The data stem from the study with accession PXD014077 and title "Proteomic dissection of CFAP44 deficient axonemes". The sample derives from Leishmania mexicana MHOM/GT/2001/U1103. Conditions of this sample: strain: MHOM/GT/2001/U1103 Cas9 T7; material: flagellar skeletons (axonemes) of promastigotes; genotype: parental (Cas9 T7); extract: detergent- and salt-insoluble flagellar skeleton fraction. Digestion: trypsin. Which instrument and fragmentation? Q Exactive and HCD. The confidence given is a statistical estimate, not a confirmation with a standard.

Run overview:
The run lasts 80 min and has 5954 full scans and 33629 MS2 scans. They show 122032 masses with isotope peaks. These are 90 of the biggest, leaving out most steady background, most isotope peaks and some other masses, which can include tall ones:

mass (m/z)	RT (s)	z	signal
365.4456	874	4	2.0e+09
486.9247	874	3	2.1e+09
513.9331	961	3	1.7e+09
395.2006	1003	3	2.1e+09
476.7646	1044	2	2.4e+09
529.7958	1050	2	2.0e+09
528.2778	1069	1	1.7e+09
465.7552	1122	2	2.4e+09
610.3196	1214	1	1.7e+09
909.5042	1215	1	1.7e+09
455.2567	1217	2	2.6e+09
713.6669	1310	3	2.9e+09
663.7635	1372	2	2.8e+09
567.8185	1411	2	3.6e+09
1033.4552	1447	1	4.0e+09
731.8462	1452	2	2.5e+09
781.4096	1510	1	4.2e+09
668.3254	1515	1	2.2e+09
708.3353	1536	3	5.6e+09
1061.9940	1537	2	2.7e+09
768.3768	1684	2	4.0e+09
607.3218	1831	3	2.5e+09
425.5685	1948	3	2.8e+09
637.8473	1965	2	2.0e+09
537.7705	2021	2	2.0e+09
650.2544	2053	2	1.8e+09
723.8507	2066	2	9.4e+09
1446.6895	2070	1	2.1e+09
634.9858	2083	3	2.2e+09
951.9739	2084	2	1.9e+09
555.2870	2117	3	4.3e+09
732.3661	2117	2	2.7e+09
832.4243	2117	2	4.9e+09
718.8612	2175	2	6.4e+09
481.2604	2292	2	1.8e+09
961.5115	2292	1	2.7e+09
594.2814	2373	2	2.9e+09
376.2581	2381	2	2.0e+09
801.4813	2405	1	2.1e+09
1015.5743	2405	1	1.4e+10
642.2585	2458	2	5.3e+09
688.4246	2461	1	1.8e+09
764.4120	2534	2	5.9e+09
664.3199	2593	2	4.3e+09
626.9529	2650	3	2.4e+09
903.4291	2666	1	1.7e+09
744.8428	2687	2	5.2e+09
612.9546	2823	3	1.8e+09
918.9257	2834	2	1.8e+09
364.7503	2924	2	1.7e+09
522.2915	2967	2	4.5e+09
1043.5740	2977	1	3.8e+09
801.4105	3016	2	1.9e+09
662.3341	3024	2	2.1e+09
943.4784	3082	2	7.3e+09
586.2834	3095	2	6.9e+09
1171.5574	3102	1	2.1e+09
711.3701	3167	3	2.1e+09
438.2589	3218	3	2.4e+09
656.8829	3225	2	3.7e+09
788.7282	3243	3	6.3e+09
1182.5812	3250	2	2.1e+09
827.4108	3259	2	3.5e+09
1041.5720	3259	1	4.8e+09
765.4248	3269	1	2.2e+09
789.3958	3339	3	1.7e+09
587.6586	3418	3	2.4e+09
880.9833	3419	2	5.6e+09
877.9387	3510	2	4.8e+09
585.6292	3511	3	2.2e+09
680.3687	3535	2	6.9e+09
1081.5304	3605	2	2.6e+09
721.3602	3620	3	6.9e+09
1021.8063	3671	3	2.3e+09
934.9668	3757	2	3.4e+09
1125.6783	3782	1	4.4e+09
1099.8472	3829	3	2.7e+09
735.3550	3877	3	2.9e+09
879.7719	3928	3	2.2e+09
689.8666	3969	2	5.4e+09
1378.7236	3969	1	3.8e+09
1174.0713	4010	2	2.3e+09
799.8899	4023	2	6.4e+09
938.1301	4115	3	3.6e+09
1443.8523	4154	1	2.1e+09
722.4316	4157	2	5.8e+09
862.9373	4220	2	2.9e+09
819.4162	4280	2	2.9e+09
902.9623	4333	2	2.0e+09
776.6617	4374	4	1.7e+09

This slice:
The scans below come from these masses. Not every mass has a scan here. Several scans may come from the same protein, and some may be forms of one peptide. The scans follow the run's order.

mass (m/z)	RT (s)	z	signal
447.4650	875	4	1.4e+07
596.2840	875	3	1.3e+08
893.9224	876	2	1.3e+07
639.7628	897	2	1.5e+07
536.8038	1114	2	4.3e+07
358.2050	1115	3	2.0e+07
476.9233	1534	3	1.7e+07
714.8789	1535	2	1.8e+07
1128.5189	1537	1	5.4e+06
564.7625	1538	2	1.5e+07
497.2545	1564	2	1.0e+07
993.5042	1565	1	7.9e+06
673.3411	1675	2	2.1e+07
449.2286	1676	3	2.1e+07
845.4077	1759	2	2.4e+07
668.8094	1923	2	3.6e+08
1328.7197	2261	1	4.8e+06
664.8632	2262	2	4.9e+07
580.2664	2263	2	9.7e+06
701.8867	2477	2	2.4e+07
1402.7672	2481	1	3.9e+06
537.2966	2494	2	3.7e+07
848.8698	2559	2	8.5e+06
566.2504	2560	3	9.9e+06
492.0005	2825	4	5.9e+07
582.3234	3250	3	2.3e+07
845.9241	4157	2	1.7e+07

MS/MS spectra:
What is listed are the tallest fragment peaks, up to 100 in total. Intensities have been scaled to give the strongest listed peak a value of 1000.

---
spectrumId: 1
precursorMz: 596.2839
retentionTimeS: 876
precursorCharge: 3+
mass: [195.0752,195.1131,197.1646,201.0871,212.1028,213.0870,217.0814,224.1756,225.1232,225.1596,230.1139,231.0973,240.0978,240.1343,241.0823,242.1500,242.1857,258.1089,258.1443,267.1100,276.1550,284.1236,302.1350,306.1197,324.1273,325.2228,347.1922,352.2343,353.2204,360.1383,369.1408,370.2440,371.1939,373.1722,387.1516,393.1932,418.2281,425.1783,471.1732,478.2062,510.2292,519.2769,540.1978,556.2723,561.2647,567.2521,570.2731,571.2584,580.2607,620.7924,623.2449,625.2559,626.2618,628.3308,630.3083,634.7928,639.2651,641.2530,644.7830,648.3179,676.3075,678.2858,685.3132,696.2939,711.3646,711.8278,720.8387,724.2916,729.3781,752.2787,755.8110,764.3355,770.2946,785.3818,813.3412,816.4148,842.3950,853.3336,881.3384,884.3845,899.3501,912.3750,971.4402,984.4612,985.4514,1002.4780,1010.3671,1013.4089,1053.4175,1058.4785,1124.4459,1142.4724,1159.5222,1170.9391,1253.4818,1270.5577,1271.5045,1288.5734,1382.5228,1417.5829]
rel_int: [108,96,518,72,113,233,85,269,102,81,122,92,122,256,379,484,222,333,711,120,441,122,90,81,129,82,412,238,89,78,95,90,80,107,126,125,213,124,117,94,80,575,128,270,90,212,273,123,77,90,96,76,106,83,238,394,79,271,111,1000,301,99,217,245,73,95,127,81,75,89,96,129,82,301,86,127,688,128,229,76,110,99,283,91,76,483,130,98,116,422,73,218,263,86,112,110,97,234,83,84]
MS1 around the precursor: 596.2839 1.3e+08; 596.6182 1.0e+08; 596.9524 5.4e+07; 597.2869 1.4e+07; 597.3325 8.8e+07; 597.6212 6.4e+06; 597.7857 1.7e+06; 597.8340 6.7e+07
ID: KLQEETSEGHETAAEK
Match confidence: probable
Also possible: -
Fragment assignments:
* 201.0871 = int. AE
* 213.0870 = int. ET-H2O
* 217.0814 = int. SE
* 224.1756 = b2-H2O
* 225.1596 = b2-NH3
* 230.1139 = int. QE-CO
* 231.0973 = int. ET
* 240.0978 = int. QE-H2O
* 242.1500 = int. LQ
* 242.1857 = b2
* 258.1089 = int. QE
* 258.1443 = y2-H2O
* 267.1100 = int. HE
* 276.1550 = y2
* 284.1236 = int. ETA-H2O
* 302.1350 = int. ETA
* 306.1197 = int. EGH-H2O
* 324.1273 = int. EGH
* 347.1922 = y3
* 352.2343 = b3-H2O
* 353.2204 = b3-NH3
* 360.1383 = int. EET
* 369.1408 = int. QEE-H2O
* 370.2440 = b3
* 371.1939 = int. LQE
* 373.1722 = int. ETAA
* 387.1516 = int. QEE
* 393.1932 = y7 2+
* 418.2281 = y4
* 425.1783 = int. GHET
* 519.2769 = y5
* 561.2647 = b10-H2O 2+
* 570.2731 = b10 2+
* 571.2584 = y11-H2O 2+
* 580.2607 = y11 2+
* 628.3308 = b5
* 630.3083 = y6-H2O
* 634.7928 = b11 2+
* 644.7830 = y12 2+
* 648.3179 = y6
* 676.3075 = b12-H2O 2+
* 685.3132 = b12 2+
* 711.3646 = b6-H2O
* 711.8278 = b13-H2O 2+
* 720.8387 = b13 2+
* 729.3781 = b6
* 764.3355 = y14-H2O 2+
* 785.3818 = y7
* 816.4148 = b7
* 842.3950 = y8
* 971.4402 = y9
* 984.4612 = b9-H2O
* 985.4514 = b9-NH3
* 1002.4780 = b9
* 1058.4785 = y10
* 1159.5222 = y11
* 1270.5577 = y12-H2O
* 1288.5734 = y12
* 1417.5829 = y13

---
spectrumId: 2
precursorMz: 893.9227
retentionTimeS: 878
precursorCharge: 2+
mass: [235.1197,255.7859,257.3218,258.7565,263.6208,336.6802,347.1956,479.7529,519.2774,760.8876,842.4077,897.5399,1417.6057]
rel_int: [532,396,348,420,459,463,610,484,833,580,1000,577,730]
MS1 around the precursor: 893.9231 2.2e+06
Same neutral mass as scan 1, at another charge and at about the same time. The peaks in common include scan 1's y3, y5, y8 and y13.
ID: KLQEETSEGHETAAEK
Match confidence: probable
Also possible: -
Fragment assignments:
* 347.1956 = y3
* 519.2774 = y5
* 842.4077 = y8
* 1417.6057 = y13

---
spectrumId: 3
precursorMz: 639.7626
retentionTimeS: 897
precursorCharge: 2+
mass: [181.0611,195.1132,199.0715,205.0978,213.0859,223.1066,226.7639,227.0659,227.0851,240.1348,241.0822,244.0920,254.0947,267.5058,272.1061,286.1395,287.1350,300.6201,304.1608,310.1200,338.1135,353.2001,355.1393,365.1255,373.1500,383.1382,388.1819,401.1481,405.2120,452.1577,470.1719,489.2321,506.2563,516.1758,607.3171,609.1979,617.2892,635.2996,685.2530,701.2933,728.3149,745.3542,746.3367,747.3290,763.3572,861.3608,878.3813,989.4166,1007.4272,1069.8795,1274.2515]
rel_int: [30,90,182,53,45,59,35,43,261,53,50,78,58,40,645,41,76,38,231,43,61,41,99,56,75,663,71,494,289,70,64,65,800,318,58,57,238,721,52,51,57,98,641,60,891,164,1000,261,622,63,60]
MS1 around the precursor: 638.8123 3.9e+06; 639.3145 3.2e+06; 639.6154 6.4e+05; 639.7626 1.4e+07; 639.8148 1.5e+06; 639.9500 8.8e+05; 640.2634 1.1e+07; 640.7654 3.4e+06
ID: C[+39.9949]KEDQETTER
Match confidence: uncertain
Also possible: -
Fragment assignments:
* 244.0920 = int. DQ
* 254.0947 = b2-H2O
* 272.1061 = b2
* 287.1350 = y2-NH3
* 304.1608 = y2
* 373.1500 = a3
* 383.1382 = b3-H2O
* 388.1819 = y3-NH3
* 401.1481 = b3
* 405.2120 = y3
* 489.2321 = y4-NH3
* 506.2563 = y4
* 516.1758 = b4
* 617.2892 = y5-H2O
* 635.2996 = y5
* 745.3542 = y6-H2O
* 746.3367 = y6-NH3
* 763.3572 = y6
* 861.3608 = y7-NH3
* 878.3813 = y7
* 989.4166 = y8-H2O
* 1007.4272 = y8

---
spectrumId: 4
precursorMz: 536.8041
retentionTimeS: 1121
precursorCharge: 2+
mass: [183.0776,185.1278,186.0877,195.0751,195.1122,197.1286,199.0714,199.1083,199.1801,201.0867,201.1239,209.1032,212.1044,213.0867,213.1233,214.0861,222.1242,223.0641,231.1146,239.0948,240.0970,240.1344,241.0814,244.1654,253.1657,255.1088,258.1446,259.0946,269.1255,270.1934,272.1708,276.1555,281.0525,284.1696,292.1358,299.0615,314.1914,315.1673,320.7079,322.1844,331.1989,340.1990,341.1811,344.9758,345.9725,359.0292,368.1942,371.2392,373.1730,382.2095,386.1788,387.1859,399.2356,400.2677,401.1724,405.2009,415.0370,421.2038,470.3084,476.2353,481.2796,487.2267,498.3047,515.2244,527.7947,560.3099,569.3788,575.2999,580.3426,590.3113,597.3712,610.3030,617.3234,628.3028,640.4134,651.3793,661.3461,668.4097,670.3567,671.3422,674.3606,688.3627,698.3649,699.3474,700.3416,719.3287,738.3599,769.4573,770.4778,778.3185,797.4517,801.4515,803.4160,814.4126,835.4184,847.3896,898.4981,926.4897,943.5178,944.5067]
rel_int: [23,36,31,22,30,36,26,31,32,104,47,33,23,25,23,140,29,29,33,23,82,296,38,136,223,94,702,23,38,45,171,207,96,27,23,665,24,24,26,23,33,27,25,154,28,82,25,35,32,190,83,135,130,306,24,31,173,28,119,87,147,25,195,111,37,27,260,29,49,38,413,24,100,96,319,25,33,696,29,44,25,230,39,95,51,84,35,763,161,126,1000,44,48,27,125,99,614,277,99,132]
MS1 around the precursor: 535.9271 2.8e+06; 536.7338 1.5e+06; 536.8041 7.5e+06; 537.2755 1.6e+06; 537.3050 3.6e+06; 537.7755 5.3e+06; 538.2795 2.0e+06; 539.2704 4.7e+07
ID: LREVVAEEK
Match confidence: secure
Also possible: -
Fragment assignments:
* 253.1657 = b2-NH3
* 258.1446 = y2-H2O
* 270.1934 = b2
* 276.1555 = y2
* 371.2392 = a3
* 382.2095 = b3-NH3
* 387.1859 = y3-H2O
* 399.2356 = b3
* 405.2009 = y3
* 470.3084 = a4
* 476.2353 = y4
* 481.2796 = b4-NH3
* 498.3047 = b4
* 527.7947 = precursor-H2O 2+
* 569.3788 = a5
* 575.2999 = y5
* 580.3426 = b5-NH3
* 597.3712 = b5
* 640.4134 = a6
* 651.3793 = b6-NH3
* 668.4097 = b6
* 769.4573 = a7
* 797.4517 = b7
* 803.4160 = y7
* 898.4981 = a8
* 926.4897 = b8

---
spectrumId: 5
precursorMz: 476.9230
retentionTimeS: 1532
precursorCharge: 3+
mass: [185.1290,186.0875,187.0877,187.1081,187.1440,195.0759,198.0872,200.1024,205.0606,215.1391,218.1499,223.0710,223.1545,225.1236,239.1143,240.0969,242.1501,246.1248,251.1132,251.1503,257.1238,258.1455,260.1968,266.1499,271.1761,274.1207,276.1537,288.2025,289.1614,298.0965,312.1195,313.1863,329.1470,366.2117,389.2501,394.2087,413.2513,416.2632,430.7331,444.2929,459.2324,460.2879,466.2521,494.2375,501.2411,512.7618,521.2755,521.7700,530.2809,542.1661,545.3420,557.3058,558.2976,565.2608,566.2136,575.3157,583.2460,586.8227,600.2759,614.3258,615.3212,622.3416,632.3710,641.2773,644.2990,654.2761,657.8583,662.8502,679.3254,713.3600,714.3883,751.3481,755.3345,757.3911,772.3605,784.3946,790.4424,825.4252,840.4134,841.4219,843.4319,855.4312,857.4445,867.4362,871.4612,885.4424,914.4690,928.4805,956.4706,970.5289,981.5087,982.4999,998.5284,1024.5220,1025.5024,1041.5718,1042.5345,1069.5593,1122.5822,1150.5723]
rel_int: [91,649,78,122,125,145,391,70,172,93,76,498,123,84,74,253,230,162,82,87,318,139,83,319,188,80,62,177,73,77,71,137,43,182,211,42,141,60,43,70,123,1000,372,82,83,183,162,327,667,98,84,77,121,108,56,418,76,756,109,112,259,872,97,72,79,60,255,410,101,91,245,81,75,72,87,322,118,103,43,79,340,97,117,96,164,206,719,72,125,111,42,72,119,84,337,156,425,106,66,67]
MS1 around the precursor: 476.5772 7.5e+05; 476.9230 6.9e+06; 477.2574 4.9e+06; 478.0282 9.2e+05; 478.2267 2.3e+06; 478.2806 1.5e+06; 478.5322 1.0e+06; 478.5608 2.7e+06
ID: NAAIQAERDATLR
Match confidence: secure
Also possible: -
Fragment assignments:
* 185.1290 = int. AI
* 186.0875 = b2
* 187.1440 = int. TL-CO
* 200.1024 = int. QA
* 215.1391 = int. TL
* 239.1143 = b3-H2O
* 240.0969 = b3-NH3
* 242.1501 = int. IQ
* 257.1238 = b3
* 271.1761 = y2-NH3
* 288.2025 = y2
* 313.1863 = int. AIQ
* 329.1470 = int. QAE
* 366.2117 = y6 2+
* 389.2501 = y3
* 430.7331 = y7 2+
* 460.2879 = y4
* 466.2521 = y8 2+
* 521.2755 = y9-H2O 2+
* 521.7700 = y9-NH3 2+
* 530.2809 = y9 2+
* 557.3058 = y5-H2O
* 575.3157 = y5
* 586.8227 = y10 2+
* 622.3416 = y11 2+
* 657.8583 = y12 2+
* 714.3883 = y6-NH3
* 843.4319 = y7-NH3
* 914.4690 = y8-NH3
* 1042.5345 = y9-NH3

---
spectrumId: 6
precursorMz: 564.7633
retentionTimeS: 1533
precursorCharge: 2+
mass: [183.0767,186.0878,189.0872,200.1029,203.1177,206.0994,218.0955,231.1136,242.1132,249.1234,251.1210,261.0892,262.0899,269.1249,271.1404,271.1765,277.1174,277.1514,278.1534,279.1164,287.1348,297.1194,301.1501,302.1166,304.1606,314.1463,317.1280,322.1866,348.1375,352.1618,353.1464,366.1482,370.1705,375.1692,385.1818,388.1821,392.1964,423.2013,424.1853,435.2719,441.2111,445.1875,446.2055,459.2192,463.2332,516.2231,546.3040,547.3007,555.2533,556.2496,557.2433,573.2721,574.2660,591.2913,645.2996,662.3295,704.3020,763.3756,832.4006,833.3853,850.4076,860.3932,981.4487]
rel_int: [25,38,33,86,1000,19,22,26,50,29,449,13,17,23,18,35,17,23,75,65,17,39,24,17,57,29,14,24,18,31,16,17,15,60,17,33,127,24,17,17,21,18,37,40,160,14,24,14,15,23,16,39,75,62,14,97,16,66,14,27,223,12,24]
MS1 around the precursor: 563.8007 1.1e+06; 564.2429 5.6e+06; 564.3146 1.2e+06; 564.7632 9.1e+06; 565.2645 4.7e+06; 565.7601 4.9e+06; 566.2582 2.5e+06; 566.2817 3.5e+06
ID: FMSTAQANMK
Match confidence: secure
Also possible: -
Fragment assignments:
* 186.0878 = int. AN
* 189.0872 = int. ST
* 200.1029 = int. AQ
* 251.1210 = a2
* 271.1404 = int. AQA
* 278.1534 = y2
* 279.1164 = b2
* 301.1501 = int. TAQ
* 314.1463 = int. QAN
* 317.1280 = int. ANM
* 348.1375 = b3-H2O
* 366.1482 = b3
* 375.1692 = y3-NH3
* 385.1818 = int. AQAN
* 388.1821 = int. STAQ
* 392.1964 = y3
* 445.1875 = int. QANM
* 446.2055 = y4-NH3
* 463.2332 = y4
* 556.2496 = precursor-NH3 2+
* 574.2660 = y5-NH3
* 591.2913 = y5
* 645.2996 = y6-NH3
* 662.3295 = y6
* 763.3756 = y7
* 832.4006 = y8-H2O
* 833.3853 = y8-NH3
* 850.4076 = y8
* 981.4487 = y9

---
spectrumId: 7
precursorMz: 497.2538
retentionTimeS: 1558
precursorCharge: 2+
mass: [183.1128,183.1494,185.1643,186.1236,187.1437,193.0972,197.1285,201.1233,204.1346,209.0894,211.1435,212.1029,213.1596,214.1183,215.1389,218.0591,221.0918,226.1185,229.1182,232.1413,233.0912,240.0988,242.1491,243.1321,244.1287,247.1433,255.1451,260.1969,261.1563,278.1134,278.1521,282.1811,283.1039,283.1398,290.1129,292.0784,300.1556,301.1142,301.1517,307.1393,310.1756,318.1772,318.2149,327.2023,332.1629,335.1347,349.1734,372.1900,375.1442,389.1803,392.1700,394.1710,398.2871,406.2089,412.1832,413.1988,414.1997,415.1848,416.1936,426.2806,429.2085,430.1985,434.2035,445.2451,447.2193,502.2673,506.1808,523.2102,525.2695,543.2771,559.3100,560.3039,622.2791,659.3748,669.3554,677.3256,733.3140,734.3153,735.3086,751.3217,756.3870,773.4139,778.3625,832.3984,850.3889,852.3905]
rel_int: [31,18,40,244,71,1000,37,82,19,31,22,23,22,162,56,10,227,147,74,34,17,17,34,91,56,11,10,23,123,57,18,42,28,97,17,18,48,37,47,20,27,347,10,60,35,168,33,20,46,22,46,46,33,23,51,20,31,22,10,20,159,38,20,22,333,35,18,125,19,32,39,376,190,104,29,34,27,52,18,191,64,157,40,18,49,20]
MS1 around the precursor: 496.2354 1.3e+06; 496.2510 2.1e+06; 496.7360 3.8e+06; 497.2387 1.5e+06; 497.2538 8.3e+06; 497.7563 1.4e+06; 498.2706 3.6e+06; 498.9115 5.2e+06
ID: GYNVIEGNK
Match confidence: secure
Also possible: -
Fragment assignments:
* 185.1643 = int. VI-CO
* 186.1236 = int. NV-CO
* 193.0972 = a2
* 213.1596 = int. VI
* 214.1183 = int. NV
* 215.1389 = int. IE-CO
* 221.0918 = b2
* 243.1321 = int. IE
* 244.1287 = y2-NH3
* 261.1563 = y2
* 278.1134 = int. YN
* 283.1039 = int. EGN-H2O
* 300.1556 = int. IEG
* 301.1142 = int. EGN
* 301.1517 = y3-NH3
* 307.1393 = a3
* 318.1772 = y3
* 327.2023 = int. NVI
* 335.1347 = b3
* 406.2089 = a4
* 414.1997 = int. IEGN
* 416.1936 = b4-H2O
* 429.2085 = y4-H2O
* 434.2035 = b4
* 447.2193 = y4
* 543.2771 = y5-NH3
* 560.3039 = y5
* 659.3748 = y6
* 756.3870 = y7-NH3
* 773.4139 = y7
Likely interfering peptide: AAVEVMC[+57.0215]GR/2 at m/z 496.74, with y2 232.1413, b3 242.1491, y3 392.1700, y4 523.2102, y5 622.2791, y6 751.3217, y7 850.3889

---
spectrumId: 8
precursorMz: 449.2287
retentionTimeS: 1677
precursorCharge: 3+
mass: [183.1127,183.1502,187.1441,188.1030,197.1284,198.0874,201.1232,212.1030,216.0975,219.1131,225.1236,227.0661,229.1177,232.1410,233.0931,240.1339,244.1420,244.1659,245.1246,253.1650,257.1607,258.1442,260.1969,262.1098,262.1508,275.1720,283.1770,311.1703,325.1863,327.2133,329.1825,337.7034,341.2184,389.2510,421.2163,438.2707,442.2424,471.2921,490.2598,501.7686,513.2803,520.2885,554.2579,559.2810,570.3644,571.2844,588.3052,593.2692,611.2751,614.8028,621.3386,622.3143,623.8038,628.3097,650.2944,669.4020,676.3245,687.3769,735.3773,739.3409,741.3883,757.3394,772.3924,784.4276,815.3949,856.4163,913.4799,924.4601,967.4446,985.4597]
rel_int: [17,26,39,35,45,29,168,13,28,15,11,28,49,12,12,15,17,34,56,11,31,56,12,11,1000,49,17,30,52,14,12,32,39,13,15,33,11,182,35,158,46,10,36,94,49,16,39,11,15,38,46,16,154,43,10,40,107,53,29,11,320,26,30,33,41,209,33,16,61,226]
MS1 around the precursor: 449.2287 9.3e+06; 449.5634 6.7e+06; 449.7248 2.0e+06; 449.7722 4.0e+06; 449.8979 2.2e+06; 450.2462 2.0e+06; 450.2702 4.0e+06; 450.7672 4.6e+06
ID: VEDGLRGELDSR
Match confidence: secure
Also possible: -
Fragment assignments:
* 201.1232 = a2
* 229.1177 = b2
* 244.1420 = y2-H2O
* 245.1246 = y2-NH3
* 262.1508 = y2
* 327.2133 = int. GLR
* 442.2424 = int. DGLR
* 490.2598 = y4
* 501.7686 = y9 2+
* 559.2810 = y10 2+
* 614.8028 = y11-H2O 2+
* 623.8038 = y11 2+
* 676.3245 = y6
* 815.3949 = y7-NH3
* 856.4163 = b8

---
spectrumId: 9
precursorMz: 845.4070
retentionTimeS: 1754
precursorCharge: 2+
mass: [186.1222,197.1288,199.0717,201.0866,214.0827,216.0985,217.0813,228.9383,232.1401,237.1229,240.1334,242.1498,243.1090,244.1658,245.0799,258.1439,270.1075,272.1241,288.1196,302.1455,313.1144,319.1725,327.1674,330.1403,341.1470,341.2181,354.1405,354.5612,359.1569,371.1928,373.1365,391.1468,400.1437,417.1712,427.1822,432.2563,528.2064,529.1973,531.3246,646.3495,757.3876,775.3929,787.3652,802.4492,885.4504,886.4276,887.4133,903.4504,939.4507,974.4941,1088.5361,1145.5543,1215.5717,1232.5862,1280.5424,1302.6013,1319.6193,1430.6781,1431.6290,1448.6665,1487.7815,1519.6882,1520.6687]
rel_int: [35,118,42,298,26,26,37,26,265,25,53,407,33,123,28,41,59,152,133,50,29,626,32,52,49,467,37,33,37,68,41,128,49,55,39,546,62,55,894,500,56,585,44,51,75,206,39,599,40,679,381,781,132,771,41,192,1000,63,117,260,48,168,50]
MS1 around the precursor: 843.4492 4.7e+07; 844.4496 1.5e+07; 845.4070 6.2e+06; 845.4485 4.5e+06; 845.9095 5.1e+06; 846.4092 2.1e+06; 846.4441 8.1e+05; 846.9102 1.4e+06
ID: VAAESSGNAQEDVLSGR
Match confidence: secure
Also possible: -
Fragment assignments:
* 199.0717 = int. ES-H2O
* 201.0866 = int. AE
* 217.0813 = int. ES
* 232.1401 = y2
* 240.1334 = int. LSG-H2O
* 242.1498 = b3
* 243.1090 = int. GNA
* 258.1439 = int. LSG
* 270.1075 = int. AES-H2O
* 272.1241 = int. AAE
* 288.1196 = int. AES
* 302.1455 = y3-NH3
* 319.1725 = y3
* 330.1403 = int. SGNA
* 359.1569 = int. AAES
* 371.1928 = b4
* 373.1365 = int. QED
* 432.2563 = y4
* 531.3246 = y5
* 646.3495 = y6
* 757.3876 = y7-H2O
* 775.3929 = y7
* 787.3652 = b9
* 885.4504 = y8-H2O
* 886.4276 = y8-NH3
* 903.4504 = y8
* 974.4941 = y9
* 1088.5361 = y10
* 1145.5543 = y11
* 1232.5862 = y12
* 1302.6013 = y13-NH3
* 1319.6193 = y13
* 1431.6290 = y14-NH3
* 1448.6665 = y14
* 1519.6882 = y15

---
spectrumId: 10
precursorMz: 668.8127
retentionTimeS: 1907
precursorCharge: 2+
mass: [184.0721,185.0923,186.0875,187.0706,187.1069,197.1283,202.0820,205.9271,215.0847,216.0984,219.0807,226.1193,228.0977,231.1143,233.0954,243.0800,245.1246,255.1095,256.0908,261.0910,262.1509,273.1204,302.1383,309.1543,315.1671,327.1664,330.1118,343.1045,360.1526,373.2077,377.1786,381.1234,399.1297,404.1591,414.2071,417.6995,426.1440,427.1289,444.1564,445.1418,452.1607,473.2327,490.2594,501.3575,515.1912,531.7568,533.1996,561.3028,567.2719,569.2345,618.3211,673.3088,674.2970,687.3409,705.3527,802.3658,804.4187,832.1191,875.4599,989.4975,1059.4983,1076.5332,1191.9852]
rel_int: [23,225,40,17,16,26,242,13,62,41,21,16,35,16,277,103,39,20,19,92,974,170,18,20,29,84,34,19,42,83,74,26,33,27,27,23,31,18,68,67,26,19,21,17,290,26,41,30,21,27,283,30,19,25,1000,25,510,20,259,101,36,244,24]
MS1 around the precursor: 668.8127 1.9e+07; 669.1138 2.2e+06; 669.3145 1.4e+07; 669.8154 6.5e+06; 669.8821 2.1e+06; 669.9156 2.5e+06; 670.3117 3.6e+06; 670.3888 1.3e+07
ID: EMSNAVSGAIDSR
Match confidence: secure
Also possible: -
Fragment assignments:
* 184.0721 = int. SN-H2O
* 186.0875 = int. NA
* 187.1069 = int. VS
* 202.0820 = int. SN
* 216.0984 = int. SGA
* 219.0807 = int. MS
* 233.0954 = a2
* 243.0800 = b2-H2O
* 245.1246 = y2-NH3
* 255.1095 = int. SNA-H2O
* 261.0910 = b2
* 262.1509 = y2
* 273.1204 = int. SNA
* 315.1671 = int. AVSG
* 330.1118 = b3-H2O
* 360.1526 = y3-NH3
* 377.1786 = y3
* 404.1591 = int. MSNA
* 444.1564 = b4-H2O
* 445.1418 = b4-NH3
* 473.2327 = y4-NH3
* 490.2594 = y4
* 515.1912 = b5-H2O
* 533.1996 = b5
* 561.3028 = y5
* 618.3211 = y6
* 687.3409 = y7-H2O
* 705.3527 = y7
* 804.4187 = y8
* 875.4599 = y9
* 989.4975 = y10
* 1059.4983 = y11-NH3
* 1076.5332 = y11

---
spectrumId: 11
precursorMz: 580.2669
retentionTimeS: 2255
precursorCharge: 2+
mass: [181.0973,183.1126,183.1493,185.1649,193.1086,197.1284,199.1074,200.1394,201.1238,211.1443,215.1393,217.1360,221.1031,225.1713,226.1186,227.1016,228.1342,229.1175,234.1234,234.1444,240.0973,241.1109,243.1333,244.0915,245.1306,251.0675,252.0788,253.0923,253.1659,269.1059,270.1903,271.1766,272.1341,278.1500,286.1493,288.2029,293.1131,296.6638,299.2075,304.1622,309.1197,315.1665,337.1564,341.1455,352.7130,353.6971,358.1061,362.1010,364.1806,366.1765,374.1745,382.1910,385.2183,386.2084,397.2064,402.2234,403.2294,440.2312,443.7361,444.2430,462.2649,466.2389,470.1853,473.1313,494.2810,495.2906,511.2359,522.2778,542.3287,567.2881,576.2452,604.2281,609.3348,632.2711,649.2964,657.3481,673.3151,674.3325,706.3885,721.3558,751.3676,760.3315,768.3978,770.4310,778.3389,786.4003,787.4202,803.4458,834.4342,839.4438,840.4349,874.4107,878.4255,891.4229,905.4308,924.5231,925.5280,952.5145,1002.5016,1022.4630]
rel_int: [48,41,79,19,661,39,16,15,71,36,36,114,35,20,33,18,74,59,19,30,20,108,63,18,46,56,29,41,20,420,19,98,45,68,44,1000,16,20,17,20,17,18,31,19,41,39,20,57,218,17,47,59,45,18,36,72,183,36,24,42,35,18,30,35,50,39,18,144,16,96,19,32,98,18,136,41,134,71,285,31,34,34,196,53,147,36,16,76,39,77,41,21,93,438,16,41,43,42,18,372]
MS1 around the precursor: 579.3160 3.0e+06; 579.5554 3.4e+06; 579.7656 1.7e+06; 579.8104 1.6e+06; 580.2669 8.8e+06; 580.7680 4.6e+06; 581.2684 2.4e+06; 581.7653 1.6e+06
ID: HMIEMDDLR
Match confidence: secure
Also possible: -
Fragment assignments:
* 201.1238 = int. DL-CO
* 215.1393 = int. IE-CO
* 217.1360 = int. MI-CO
* 229.1175 = int. DL
* 241.1109 = a2
* 243.1333 = int. IE
* 245.1306 = int. MI
* 269.1059 = b2
* 271.1766 = y2-NH3
* 288.2029 = y2
* 362.1010 = int. MDD
* 364.1806 = b3-H2O
* 374.1745 = int. MIE
* 382.1910 = b3
* 385.2183 = y3-H2O
* 403.2294 = y3
* 511.2359 = b4
* 632.2711 = y5-NH3
* 649.2964 = y5
* 760.3315 = y6-H2O
* 778.3389 = y6
* 891.4229 = y7
* 1022.4630 = y8
Likely interfering peptide: RLPQASDAILPENEGK/3 at m/z 579.98, with b2 270.1903, y6 673.3151, b7 768.3978, y7 786.4003, b9 952.5145

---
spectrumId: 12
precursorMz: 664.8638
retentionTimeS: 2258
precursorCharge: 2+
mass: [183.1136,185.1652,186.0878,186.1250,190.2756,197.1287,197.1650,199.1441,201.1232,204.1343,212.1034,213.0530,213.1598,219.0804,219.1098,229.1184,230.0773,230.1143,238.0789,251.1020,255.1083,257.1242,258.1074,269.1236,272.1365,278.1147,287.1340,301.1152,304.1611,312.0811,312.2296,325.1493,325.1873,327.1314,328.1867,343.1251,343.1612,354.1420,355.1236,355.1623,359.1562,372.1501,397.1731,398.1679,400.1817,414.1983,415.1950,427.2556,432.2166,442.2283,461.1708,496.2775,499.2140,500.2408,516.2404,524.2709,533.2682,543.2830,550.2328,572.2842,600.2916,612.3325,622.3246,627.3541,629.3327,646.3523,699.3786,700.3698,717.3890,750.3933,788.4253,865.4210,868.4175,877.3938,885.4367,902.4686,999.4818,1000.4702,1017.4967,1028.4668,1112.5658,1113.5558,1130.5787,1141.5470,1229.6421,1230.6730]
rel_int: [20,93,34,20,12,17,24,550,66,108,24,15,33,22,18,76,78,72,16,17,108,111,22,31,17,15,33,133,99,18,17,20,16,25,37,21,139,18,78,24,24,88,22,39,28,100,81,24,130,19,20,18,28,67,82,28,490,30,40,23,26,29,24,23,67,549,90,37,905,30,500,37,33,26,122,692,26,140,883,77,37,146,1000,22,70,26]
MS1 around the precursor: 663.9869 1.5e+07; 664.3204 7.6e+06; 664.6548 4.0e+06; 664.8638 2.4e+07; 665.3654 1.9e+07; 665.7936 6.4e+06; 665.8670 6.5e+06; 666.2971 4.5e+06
ID: VVLDNAALTQER
Match confidence: secure
Also possible: -
Fragment assignments:
* 185.1652 = int. VL-CO
* 186.0878 = int. NA
* 199.1441 = b2
* 201.1232 = int. LD-CO
* 212.1034 = int. TQ-H2O
* 213.1598 = int. VL
* 229.1184 = int. LD
* 230.0773 = int. DN
* 230.1143 = int. TQ
* 257.1242 = int. NAA
* 258.1074 = int. QE
* 287.1340 = y2-NH3
* 301.1152 = int. DNA
* 304.1611 = y2
* 312.2296 = b3
* 328.1867 = int. VLD
* 343.1612 = int. LDN
* 359.1562 = int. TQE
* 372.1501 = int. DNAA
* 414.1983 = int. LDNA
* 415.1950 = y3-NH3
* 427.2556 = b4
* 432.2166 = y3
* 442.2283 = int. VLDN
* 500.2408 = y9-H2O 2+
* 516.2404 = y4-NH3
* 524.2709 = b5-NH3
* 533.2682 = y4
* 612.3325 = b6
* 646.3523 = y5
* 699.3786 = y6-H2O
* 717.3890 = y6
* 788.4253 = y7
* 885.4367 = y8-NH3
* 902.4686 = y8
* 999.4818 = y9-H2O
* 1000.4702 = y9-NH3
* 1017.4967 = y9
* 1112.5658 = y10-H2O
* 1113.5558 = y10-NH3
* 1130.5787 = y10
* 1229.6421 = y11

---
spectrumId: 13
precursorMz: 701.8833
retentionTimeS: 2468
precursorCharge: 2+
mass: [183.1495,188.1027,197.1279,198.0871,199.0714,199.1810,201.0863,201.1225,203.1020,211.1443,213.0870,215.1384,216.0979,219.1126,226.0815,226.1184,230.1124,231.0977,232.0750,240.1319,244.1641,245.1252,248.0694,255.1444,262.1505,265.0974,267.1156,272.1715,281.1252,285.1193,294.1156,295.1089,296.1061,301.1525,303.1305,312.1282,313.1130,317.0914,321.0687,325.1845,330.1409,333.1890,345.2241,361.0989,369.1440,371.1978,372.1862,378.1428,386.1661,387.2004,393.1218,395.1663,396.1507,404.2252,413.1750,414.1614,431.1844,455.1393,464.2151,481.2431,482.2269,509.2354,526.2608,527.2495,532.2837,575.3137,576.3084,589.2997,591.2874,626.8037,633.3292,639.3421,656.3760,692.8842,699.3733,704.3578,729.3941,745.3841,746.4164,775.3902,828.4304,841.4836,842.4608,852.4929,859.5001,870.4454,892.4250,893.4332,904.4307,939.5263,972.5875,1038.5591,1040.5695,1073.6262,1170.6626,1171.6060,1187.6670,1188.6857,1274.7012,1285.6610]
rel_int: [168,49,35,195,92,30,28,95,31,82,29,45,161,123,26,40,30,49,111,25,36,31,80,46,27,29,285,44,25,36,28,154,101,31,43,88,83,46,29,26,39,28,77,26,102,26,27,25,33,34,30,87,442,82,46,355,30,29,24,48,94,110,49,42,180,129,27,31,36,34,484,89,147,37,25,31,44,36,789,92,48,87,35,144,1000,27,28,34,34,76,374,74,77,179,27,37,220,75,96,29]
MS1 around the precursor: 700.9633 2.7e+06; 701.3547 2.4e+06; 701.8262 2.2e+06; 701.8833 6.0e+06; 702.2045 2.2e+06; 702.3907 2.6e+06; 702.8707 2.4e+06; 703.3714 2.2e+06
ID: QSNTLLLTQAASR
Match confidence: secure
Also possible: -
Fragment assignments:
* 188.1027 = a2
* 197.1279 = int. TL-H2O
* 198.0871 = b2-H2O
* 199.0714 = b2-NH3
* 215.1384 = int. TL
* 216.0979 = b2
* 230.1124 = int. TQ
* 245.1252 = y2-NH3
* 262.1505 = y2
* 285.1193 = int. SNT-H2O
* 301.1525 = int. TQA
* 303.1305 = int. SNT
* 312.1282 = b3-H2O
* 313.1130 = b3-NH3
* 330.1409 = b3
* 333.1890 = y3
* 372.1862 = int. TQAA
* 387.2004 = y4-NH3
* 404.2252 = y4
* 413.1750 = b4-H2O
* 414.1614 = b4-NH3
* 431.1844 = b4
* 526.2608 = b5-H2O
* 527.2495 = b5-NH3
* 532.2837 = y5
* 633.3292 = y6
* 639.3421 = b6-H2O
* 692.8842 = precursor-H2O 2+
* 729.3941 = y7-NH3
* 746.4164 = y7
* 841.4836 = y8-H2O
* 842.4608 = y8-NH3
* 859.5001 = y8
* 972.5875 = y9
* 1073.6262 = y10
* 1170.6626 = y11-NH3
* 1187.6670 = y11
* 1274.7012 = y12

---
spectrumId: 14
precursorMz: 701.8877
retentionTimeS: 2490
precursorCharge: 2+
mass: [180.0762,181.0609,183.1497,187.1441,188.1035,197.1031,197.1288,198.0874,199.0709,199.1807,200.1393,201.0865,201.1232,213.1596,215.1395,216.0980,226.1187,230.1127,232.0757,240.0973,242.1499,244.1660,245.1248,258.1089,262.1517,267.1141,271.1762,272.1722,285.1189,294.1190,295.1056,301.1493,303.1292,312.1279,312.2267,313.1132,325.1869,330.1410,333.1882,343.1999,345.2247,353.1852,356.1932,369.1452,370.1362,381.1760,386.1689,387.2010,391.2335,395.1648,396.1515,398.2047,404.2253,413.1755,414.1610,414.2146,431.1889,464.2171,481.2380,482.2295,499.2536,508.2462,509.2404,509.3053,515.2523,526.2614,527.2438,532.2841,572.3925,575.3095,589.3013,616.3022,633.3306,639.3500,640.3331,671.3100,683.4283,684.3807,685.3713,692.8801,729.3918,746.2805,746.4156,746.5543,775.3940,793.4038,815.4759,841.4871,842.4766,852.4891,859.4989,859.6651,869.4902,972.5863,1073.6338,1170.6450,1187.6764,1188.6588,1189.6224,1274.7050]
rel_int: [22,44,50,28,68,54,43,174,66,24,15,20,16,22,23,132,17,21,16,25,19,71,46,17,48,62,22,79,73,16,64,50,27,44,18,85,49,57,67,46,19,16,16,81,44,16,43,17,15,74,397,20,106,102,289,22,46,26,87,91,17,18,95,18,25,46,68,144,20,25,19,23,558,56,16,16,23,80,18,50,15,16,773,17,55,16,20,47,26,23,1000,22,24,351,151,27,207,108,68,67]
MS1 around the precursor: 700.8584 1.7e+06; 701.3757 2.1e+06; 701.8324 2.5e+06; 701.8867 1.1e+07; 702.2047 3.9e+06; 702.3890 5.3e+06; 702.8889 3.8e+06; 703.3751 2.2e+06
The same precursor as scan 13 and at about the same time. Shared peaks include that scan's y5, y6, y7, y8, y9, y10, y11 and y12.
ID: QSNTLLLTQAASR
Match confidence: secure
Also possible: -
Fragment assignments:
* 187.1441 = int. TL-CO
* 188.1035 = a2
* 197.1288 = int. TL-H2O
* 198.0874 = b2-H2O
* 199.0709 = b2-NH3
* 215.1395 = int. TL
* 216.0980 = b2
* 230.1127 = int. TQ
* 245.1248 = y2-NH3
* 262.1517 = y2
* 285.1189 = int. SNT-H2O
* 301.1493 = int. TQA
* 303.1292 = int. SNT
* 312.1279 = b3-H2O
* 313.1132 = b3-NH3
* 325.1869 = int. LTQ-H2O
* 330.1410 = b3
* 333.1882 = y3
* 343.1999 = int. LTQ
* 387.2010 = y4-NH3
* 404.2253 = y4
* 413.1755 = b4-H2O
* 414.1610 = b4-NH3
* 431.1889 = b4
* 515.2523 = y5-NH3
* 526.2614 = b5-H2O
* 527.2438 = b5-NH3
* 532.2841 = y5
* 616.3022 = y6-NH3
* 633.3306 = y6
* 639.3500 = b6-H2O
* 640.3331 = b6-NH3
* 692.8801 = precursor-H2O 2+
* 729.3918 = y7-NH3
* 746.4156 = y7
* 841.4871 = y8-H2O
* 842.4766 = y8-NH3
* 859.4989 = y8
* 972.5863 = y9
* 1073.6338 = y10
* 1170.6450 = y11-NH3
* 1187.6764 = y11
* 1274.7050 = y12

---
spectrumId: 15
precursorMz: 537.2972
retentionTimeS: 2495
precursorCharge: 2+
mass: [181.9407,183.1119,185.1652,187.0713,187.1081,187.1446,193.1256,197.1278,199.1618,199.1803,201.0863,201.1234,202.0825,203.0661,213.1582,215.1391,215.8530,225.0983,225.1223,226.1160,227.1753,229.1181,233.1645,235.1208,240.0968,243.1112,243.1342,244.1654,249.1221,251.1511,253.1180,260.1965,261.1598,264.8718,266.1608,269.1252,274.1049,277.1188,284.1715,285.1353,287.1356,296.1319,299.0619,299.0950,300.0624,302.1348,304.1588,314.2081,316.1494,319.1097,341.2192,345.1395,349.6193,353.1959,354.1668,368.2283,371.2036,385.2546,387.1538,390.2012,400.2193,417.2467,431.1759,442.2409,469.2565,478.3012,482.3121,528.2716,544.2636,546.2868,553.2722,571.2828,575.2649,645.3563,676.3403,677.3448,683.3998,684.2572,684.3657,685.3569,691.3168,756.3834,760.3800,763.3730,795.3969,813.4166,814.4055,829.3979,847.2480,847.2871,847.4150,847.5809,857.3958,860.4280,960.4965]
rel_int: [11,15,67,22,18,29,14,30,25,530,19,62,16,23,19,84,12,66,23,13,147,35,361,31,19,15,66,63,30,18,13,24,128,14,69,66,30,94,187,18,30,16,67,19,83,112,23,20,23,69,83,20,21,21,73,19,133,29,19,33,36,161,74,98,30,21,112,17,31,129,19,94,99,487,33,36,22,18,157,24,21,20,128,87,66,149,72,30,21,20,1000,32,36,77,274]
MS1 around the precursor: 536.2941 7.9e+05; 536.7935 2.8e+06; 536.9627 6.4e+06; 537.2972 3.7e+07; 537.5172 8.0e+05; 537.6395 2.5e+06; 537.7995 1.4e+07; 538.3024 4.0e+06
ID: LLSDVELER
Match confidence: secure
Also possible: -
Fragment assignments:
* 183.1119 = int. LS-H2O
* 199.1803 = a2
* 201.1234 = int. LS
* 203.0661 = int. SD
* 215.1391 = int. EL-CO
* 225.1223 = int. EL-H2O
* 227.1753 = b2
* 229.1181 = int. VE
* 243.1342 = int. EL
* 287.1356 = y2-NH3
* 302.1348 = int. SDV
* 304.1588 = y2
* 314.2081 = b3
* 316.1494 = int. LSD
* 400.2193 = y3-NH3
* 417.2467 = y3
* 431.1759 = int. SDVE
* 528.2716 = y4-H2O
* 546.2868 = y4
* 645.3563 = y5
* 760.3800 = y6
* 829.3979 = y7-H2O
* 847.4150 = y7
* 960.4965 = y8

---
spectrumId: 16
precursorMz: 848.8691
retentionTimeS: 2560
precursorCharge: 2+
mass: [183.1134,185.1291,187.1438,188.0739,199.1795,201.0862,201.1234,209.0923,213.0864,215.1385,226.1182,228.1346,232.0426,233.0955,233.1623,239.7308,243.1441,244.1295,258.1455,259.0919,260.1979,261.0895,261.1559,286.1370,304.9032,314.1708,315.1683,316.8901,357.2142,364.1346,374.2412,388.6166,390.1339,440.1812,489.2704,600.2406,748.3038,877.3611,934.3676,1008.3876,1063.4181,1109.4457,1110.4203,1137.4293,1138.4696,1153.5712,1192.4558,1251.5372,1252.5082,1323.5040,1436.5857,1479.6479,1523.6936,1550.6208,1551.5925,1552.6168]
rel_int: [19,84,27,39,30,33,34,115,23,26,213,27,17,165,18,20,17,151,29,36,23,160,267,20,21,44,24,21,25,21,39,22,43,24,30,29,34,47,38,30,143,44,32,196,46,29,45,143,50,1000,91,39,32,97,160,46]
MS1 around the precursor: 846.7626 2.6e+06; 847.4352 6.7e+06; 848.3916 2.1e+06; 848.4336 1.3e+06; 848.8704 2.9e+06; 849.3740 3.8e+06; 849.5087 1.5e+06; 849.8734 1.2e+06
ID: MEEAMREMEADLNK
Match confidence: secure
Also possible: -
Fragment assignments:
* 201.0862 = int. EA
* 228.1346 = int. LN
* 233.0955 = a2
* 243.1441 = y2-H2O
* 244.1295 = y2-NH3
* 259.0919 = int. EE
* 261.0895 = b2
* 261.1559 = y2
* 357.2142 = y3-NH3
* 374.2412 = y3
* 390.1339 = b3
* 489.2704 = y4
* 748.3038 = b6
* 877.3611 = b7
* 1008.3876 = b8
* 1109.4457 = a9
* 1137.4293 = b9
* 1323.5040 = b11
* 1436.5857 = b12
* 1550.6208 = b13

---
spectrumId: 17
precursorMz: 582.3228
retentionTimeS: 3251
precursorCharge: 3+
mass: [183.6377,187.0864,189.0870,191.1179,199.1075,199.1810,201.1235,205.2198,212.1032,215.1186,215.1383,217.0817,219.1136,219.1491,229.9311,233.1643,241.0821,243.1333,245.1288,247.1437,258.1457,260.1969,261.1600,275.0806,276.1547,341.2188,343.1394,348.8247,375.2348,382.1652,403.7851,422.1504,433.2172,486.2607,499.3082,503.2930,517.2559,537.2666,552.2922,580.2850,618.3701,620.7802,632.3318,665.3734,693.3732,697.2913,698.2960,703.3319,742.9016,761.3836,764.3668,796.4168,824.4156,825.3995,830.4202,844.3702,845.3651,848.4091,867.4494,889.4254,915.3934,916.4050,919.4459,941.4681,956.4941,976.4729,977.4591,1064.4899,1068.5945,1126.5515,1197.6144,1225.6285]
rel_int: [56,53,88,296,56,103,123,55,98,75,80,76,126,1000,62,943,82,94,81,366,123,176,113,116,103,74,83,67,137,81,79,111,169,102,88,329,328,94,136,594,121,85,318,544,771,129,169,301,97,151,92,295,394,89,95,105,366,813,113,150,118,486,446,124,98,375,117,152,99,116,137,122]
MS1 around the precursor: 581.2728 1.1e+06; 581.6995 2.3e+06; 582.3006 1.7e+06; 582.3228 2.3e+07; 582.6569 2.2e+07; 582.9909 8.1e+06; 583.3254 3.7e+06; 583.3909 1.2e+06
ID: unknown

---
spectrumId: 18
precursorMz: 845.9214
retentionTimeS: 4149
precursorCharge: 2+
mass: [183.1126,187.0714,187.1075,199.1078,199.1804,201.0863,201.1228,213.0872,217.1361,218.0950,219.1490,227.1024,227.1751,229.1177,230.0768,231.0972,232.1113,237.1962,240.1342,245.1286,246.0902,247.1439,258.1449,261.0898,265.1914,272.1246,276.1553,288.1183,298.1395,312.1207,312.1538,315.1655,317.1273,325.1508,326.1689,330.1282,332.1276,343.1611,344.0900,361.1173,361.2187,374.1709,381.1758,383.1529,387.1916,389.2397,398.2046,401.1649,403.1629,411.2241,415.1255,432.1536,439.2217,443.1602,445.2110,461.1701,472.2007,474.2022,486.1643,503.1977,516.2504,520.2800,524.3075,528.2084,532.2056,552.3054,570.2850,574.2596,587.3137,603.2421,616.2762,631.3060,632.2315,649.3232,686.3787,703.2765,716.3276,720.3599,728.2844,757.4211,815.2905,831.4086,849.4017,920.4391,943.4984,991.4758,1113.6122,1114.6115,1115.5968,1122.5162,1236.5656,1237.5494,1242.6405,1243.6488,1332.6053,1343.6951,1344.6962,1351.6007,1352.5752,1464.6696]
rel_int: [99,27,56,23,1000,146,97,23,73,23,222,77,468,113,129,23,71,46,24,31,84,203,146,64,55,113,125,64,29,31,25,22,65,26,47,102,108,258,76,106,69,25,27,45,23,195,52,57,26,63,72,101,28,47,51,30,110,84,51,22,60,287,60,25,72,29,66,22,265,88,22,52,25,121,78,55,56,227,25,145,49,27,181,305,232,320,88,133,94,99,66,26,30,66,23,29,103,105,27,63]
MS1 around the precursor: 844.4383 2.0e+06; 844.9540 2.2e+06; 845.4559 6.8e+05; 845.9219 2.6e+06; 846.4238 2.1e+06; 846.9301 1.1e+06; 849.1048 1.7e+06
ID: LILDNMAAEAEMLEK
Match confidence: secure
Also possible: -
Fragment assignments:
* 199.1804 = a2
* 227.1751 = b2
* 258.1449 = y2-H2O
* 272.1246 = int. AAE
* 276.1553 = y2
* 312.1207 = int. EAE-H2O
* 317.1273 = int. NMA
* 330.1282 = int. EAE
* 332.1276 = int. AEM
* 343.1611 = int. LDN
* 361.1173 = int. DNM
* 389.2397 = y3
* 401.1649 = int. AEAE
* 403.1629 = int. MAAE
* 432.1536 = int. DNMA
* 445.2110 = int. AEML
* 461.1701 = int. EAEM
* 474.2022 = int. LDNM
* 520.2800 = y4
* 552.3054 = b5-NH3
* 631.3060 = y5-H2O
* 649.3232 = y5
* 720.3599 = y6
* 849.4017 = y7
* 920.4391 = y8
* 991.4758 = y9
* 1122.5162 = y10
* 1236.5656 = y11
* 1464.6696 = y13

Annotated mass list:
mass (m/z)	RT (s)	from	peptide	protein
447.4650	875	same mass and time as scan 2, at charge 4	KLQEETSEGHETAAEK	Dynein regulatory complex subunit 2 (E9AZG6)
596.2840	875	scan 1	KLQEETSEGHETAAEK	Dynein regulatory complex subunit 2 (E9AZG6)
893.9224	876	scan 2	KLQEETSEGHETAAEK	Dynein regulatory complex subunit 2 (E9AZG6)
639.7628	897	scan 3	C[+39.9949]KEDQETTER (only a guess)	Dynein regulatory complex subunit 2 (E9AZG6), if the peptide is right
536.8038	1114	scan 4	LREVVAEEK	Dynein regulatory complex subunit 2 (E9AZG6)
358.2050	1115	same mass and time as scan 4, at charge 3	LREVVAEEK	Dynein regulatory complex subunit 2 (E9AZG6)
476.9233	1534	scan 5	NAAIQAERDATLR	Dynein regulatory complex subunit 2 (E9AZG6)
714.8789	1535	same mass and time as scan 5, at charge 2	NAAIQAERDATLR	Dynein regulatory complex subunit 2 (E9AZG6)
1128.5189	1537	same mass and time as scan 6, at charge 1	FMSTAQANMK	Dynein regulatory complex subunit 2 (E9AZG6)
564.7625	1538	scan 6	FMSTAQANMK	Dynein regulatory complex subunit 2 (E9AZG6)
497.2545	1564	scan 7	GYNVIEGNK	Dynein regulatory complex subunit 2 (E9AZG6)
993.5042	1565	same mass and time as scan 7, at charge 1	GYNVIEGNK	Dynein regulatory complex subunit 2 (E9AZG6)
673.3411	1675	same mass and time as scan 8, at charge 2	VEDGLRGELDSR	Dynein regulatory complex subunit 2 (E9AZG6)
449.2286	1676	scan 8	VEDGLRGELDSR	Dynein regulatory complex subunit 2 (E9AZG6)
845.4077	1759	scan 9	VAAESSGNAQEDVLSGR	Dynein regulatory complex subunit 2 (E9AZG6)
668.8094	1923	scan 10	EMSNAVSGAIDSR	Dynein regulatory complex subunit 2 (E9AZG6)
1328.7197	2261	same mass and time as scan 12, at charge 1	VVLDNAALTQER	Dynein regulatory complex subunit 2 (E9AZG6)
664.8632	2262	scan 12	VVLDNAALTQER	Dynein regulatory complex subunit 2 (E9AZG6)
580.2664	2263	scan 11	HMIEMDDLR	Dynein regulatory complex subunit 2 (E9AZG6)
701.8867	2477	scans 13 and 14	QSNTLLLTQAASR	Dynein regulatory complex subunit 2 (E9AZG6)
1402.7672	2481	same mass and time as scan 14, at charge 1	QSNTLLLTQAASR	Dynein regulatory complex subunit 2 (E9AZG6)
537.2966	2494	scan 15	LLSDVELER	Dynein regulatory complex subunit 2 (E9AZG6)
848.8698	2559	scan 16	MEEAMREMEADLNK	Dynein regulatory complex subunit 2 (E9AZG6)
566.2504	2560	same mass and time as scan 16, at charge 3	MEEAMREMEADLNK	Dynein regulatory complex subunit 2 (E9AZG6)
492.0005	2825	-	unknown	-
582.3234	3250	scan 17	unknown	-
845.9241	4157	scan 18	LILDNMAAEAEMLEK	Dynein regulatory complex subunit 2 (E9AZG6)

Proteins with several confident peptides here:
- Scans 1, 2, 4, 5, 6, 7, 8, 9, 10, 11, 12, 13, 14, 15, 16 and 18: 14 peptides of Dynein regulatory complex subunit 2 (LMXM_28_0050, E9AZG6). These scans cover residues 16-24, 44-65, 165-230, 234-243, 291-303, 384-400, 423-434, 464-476 and 492-500 of its 512 residues. Scan 3 may belong here too.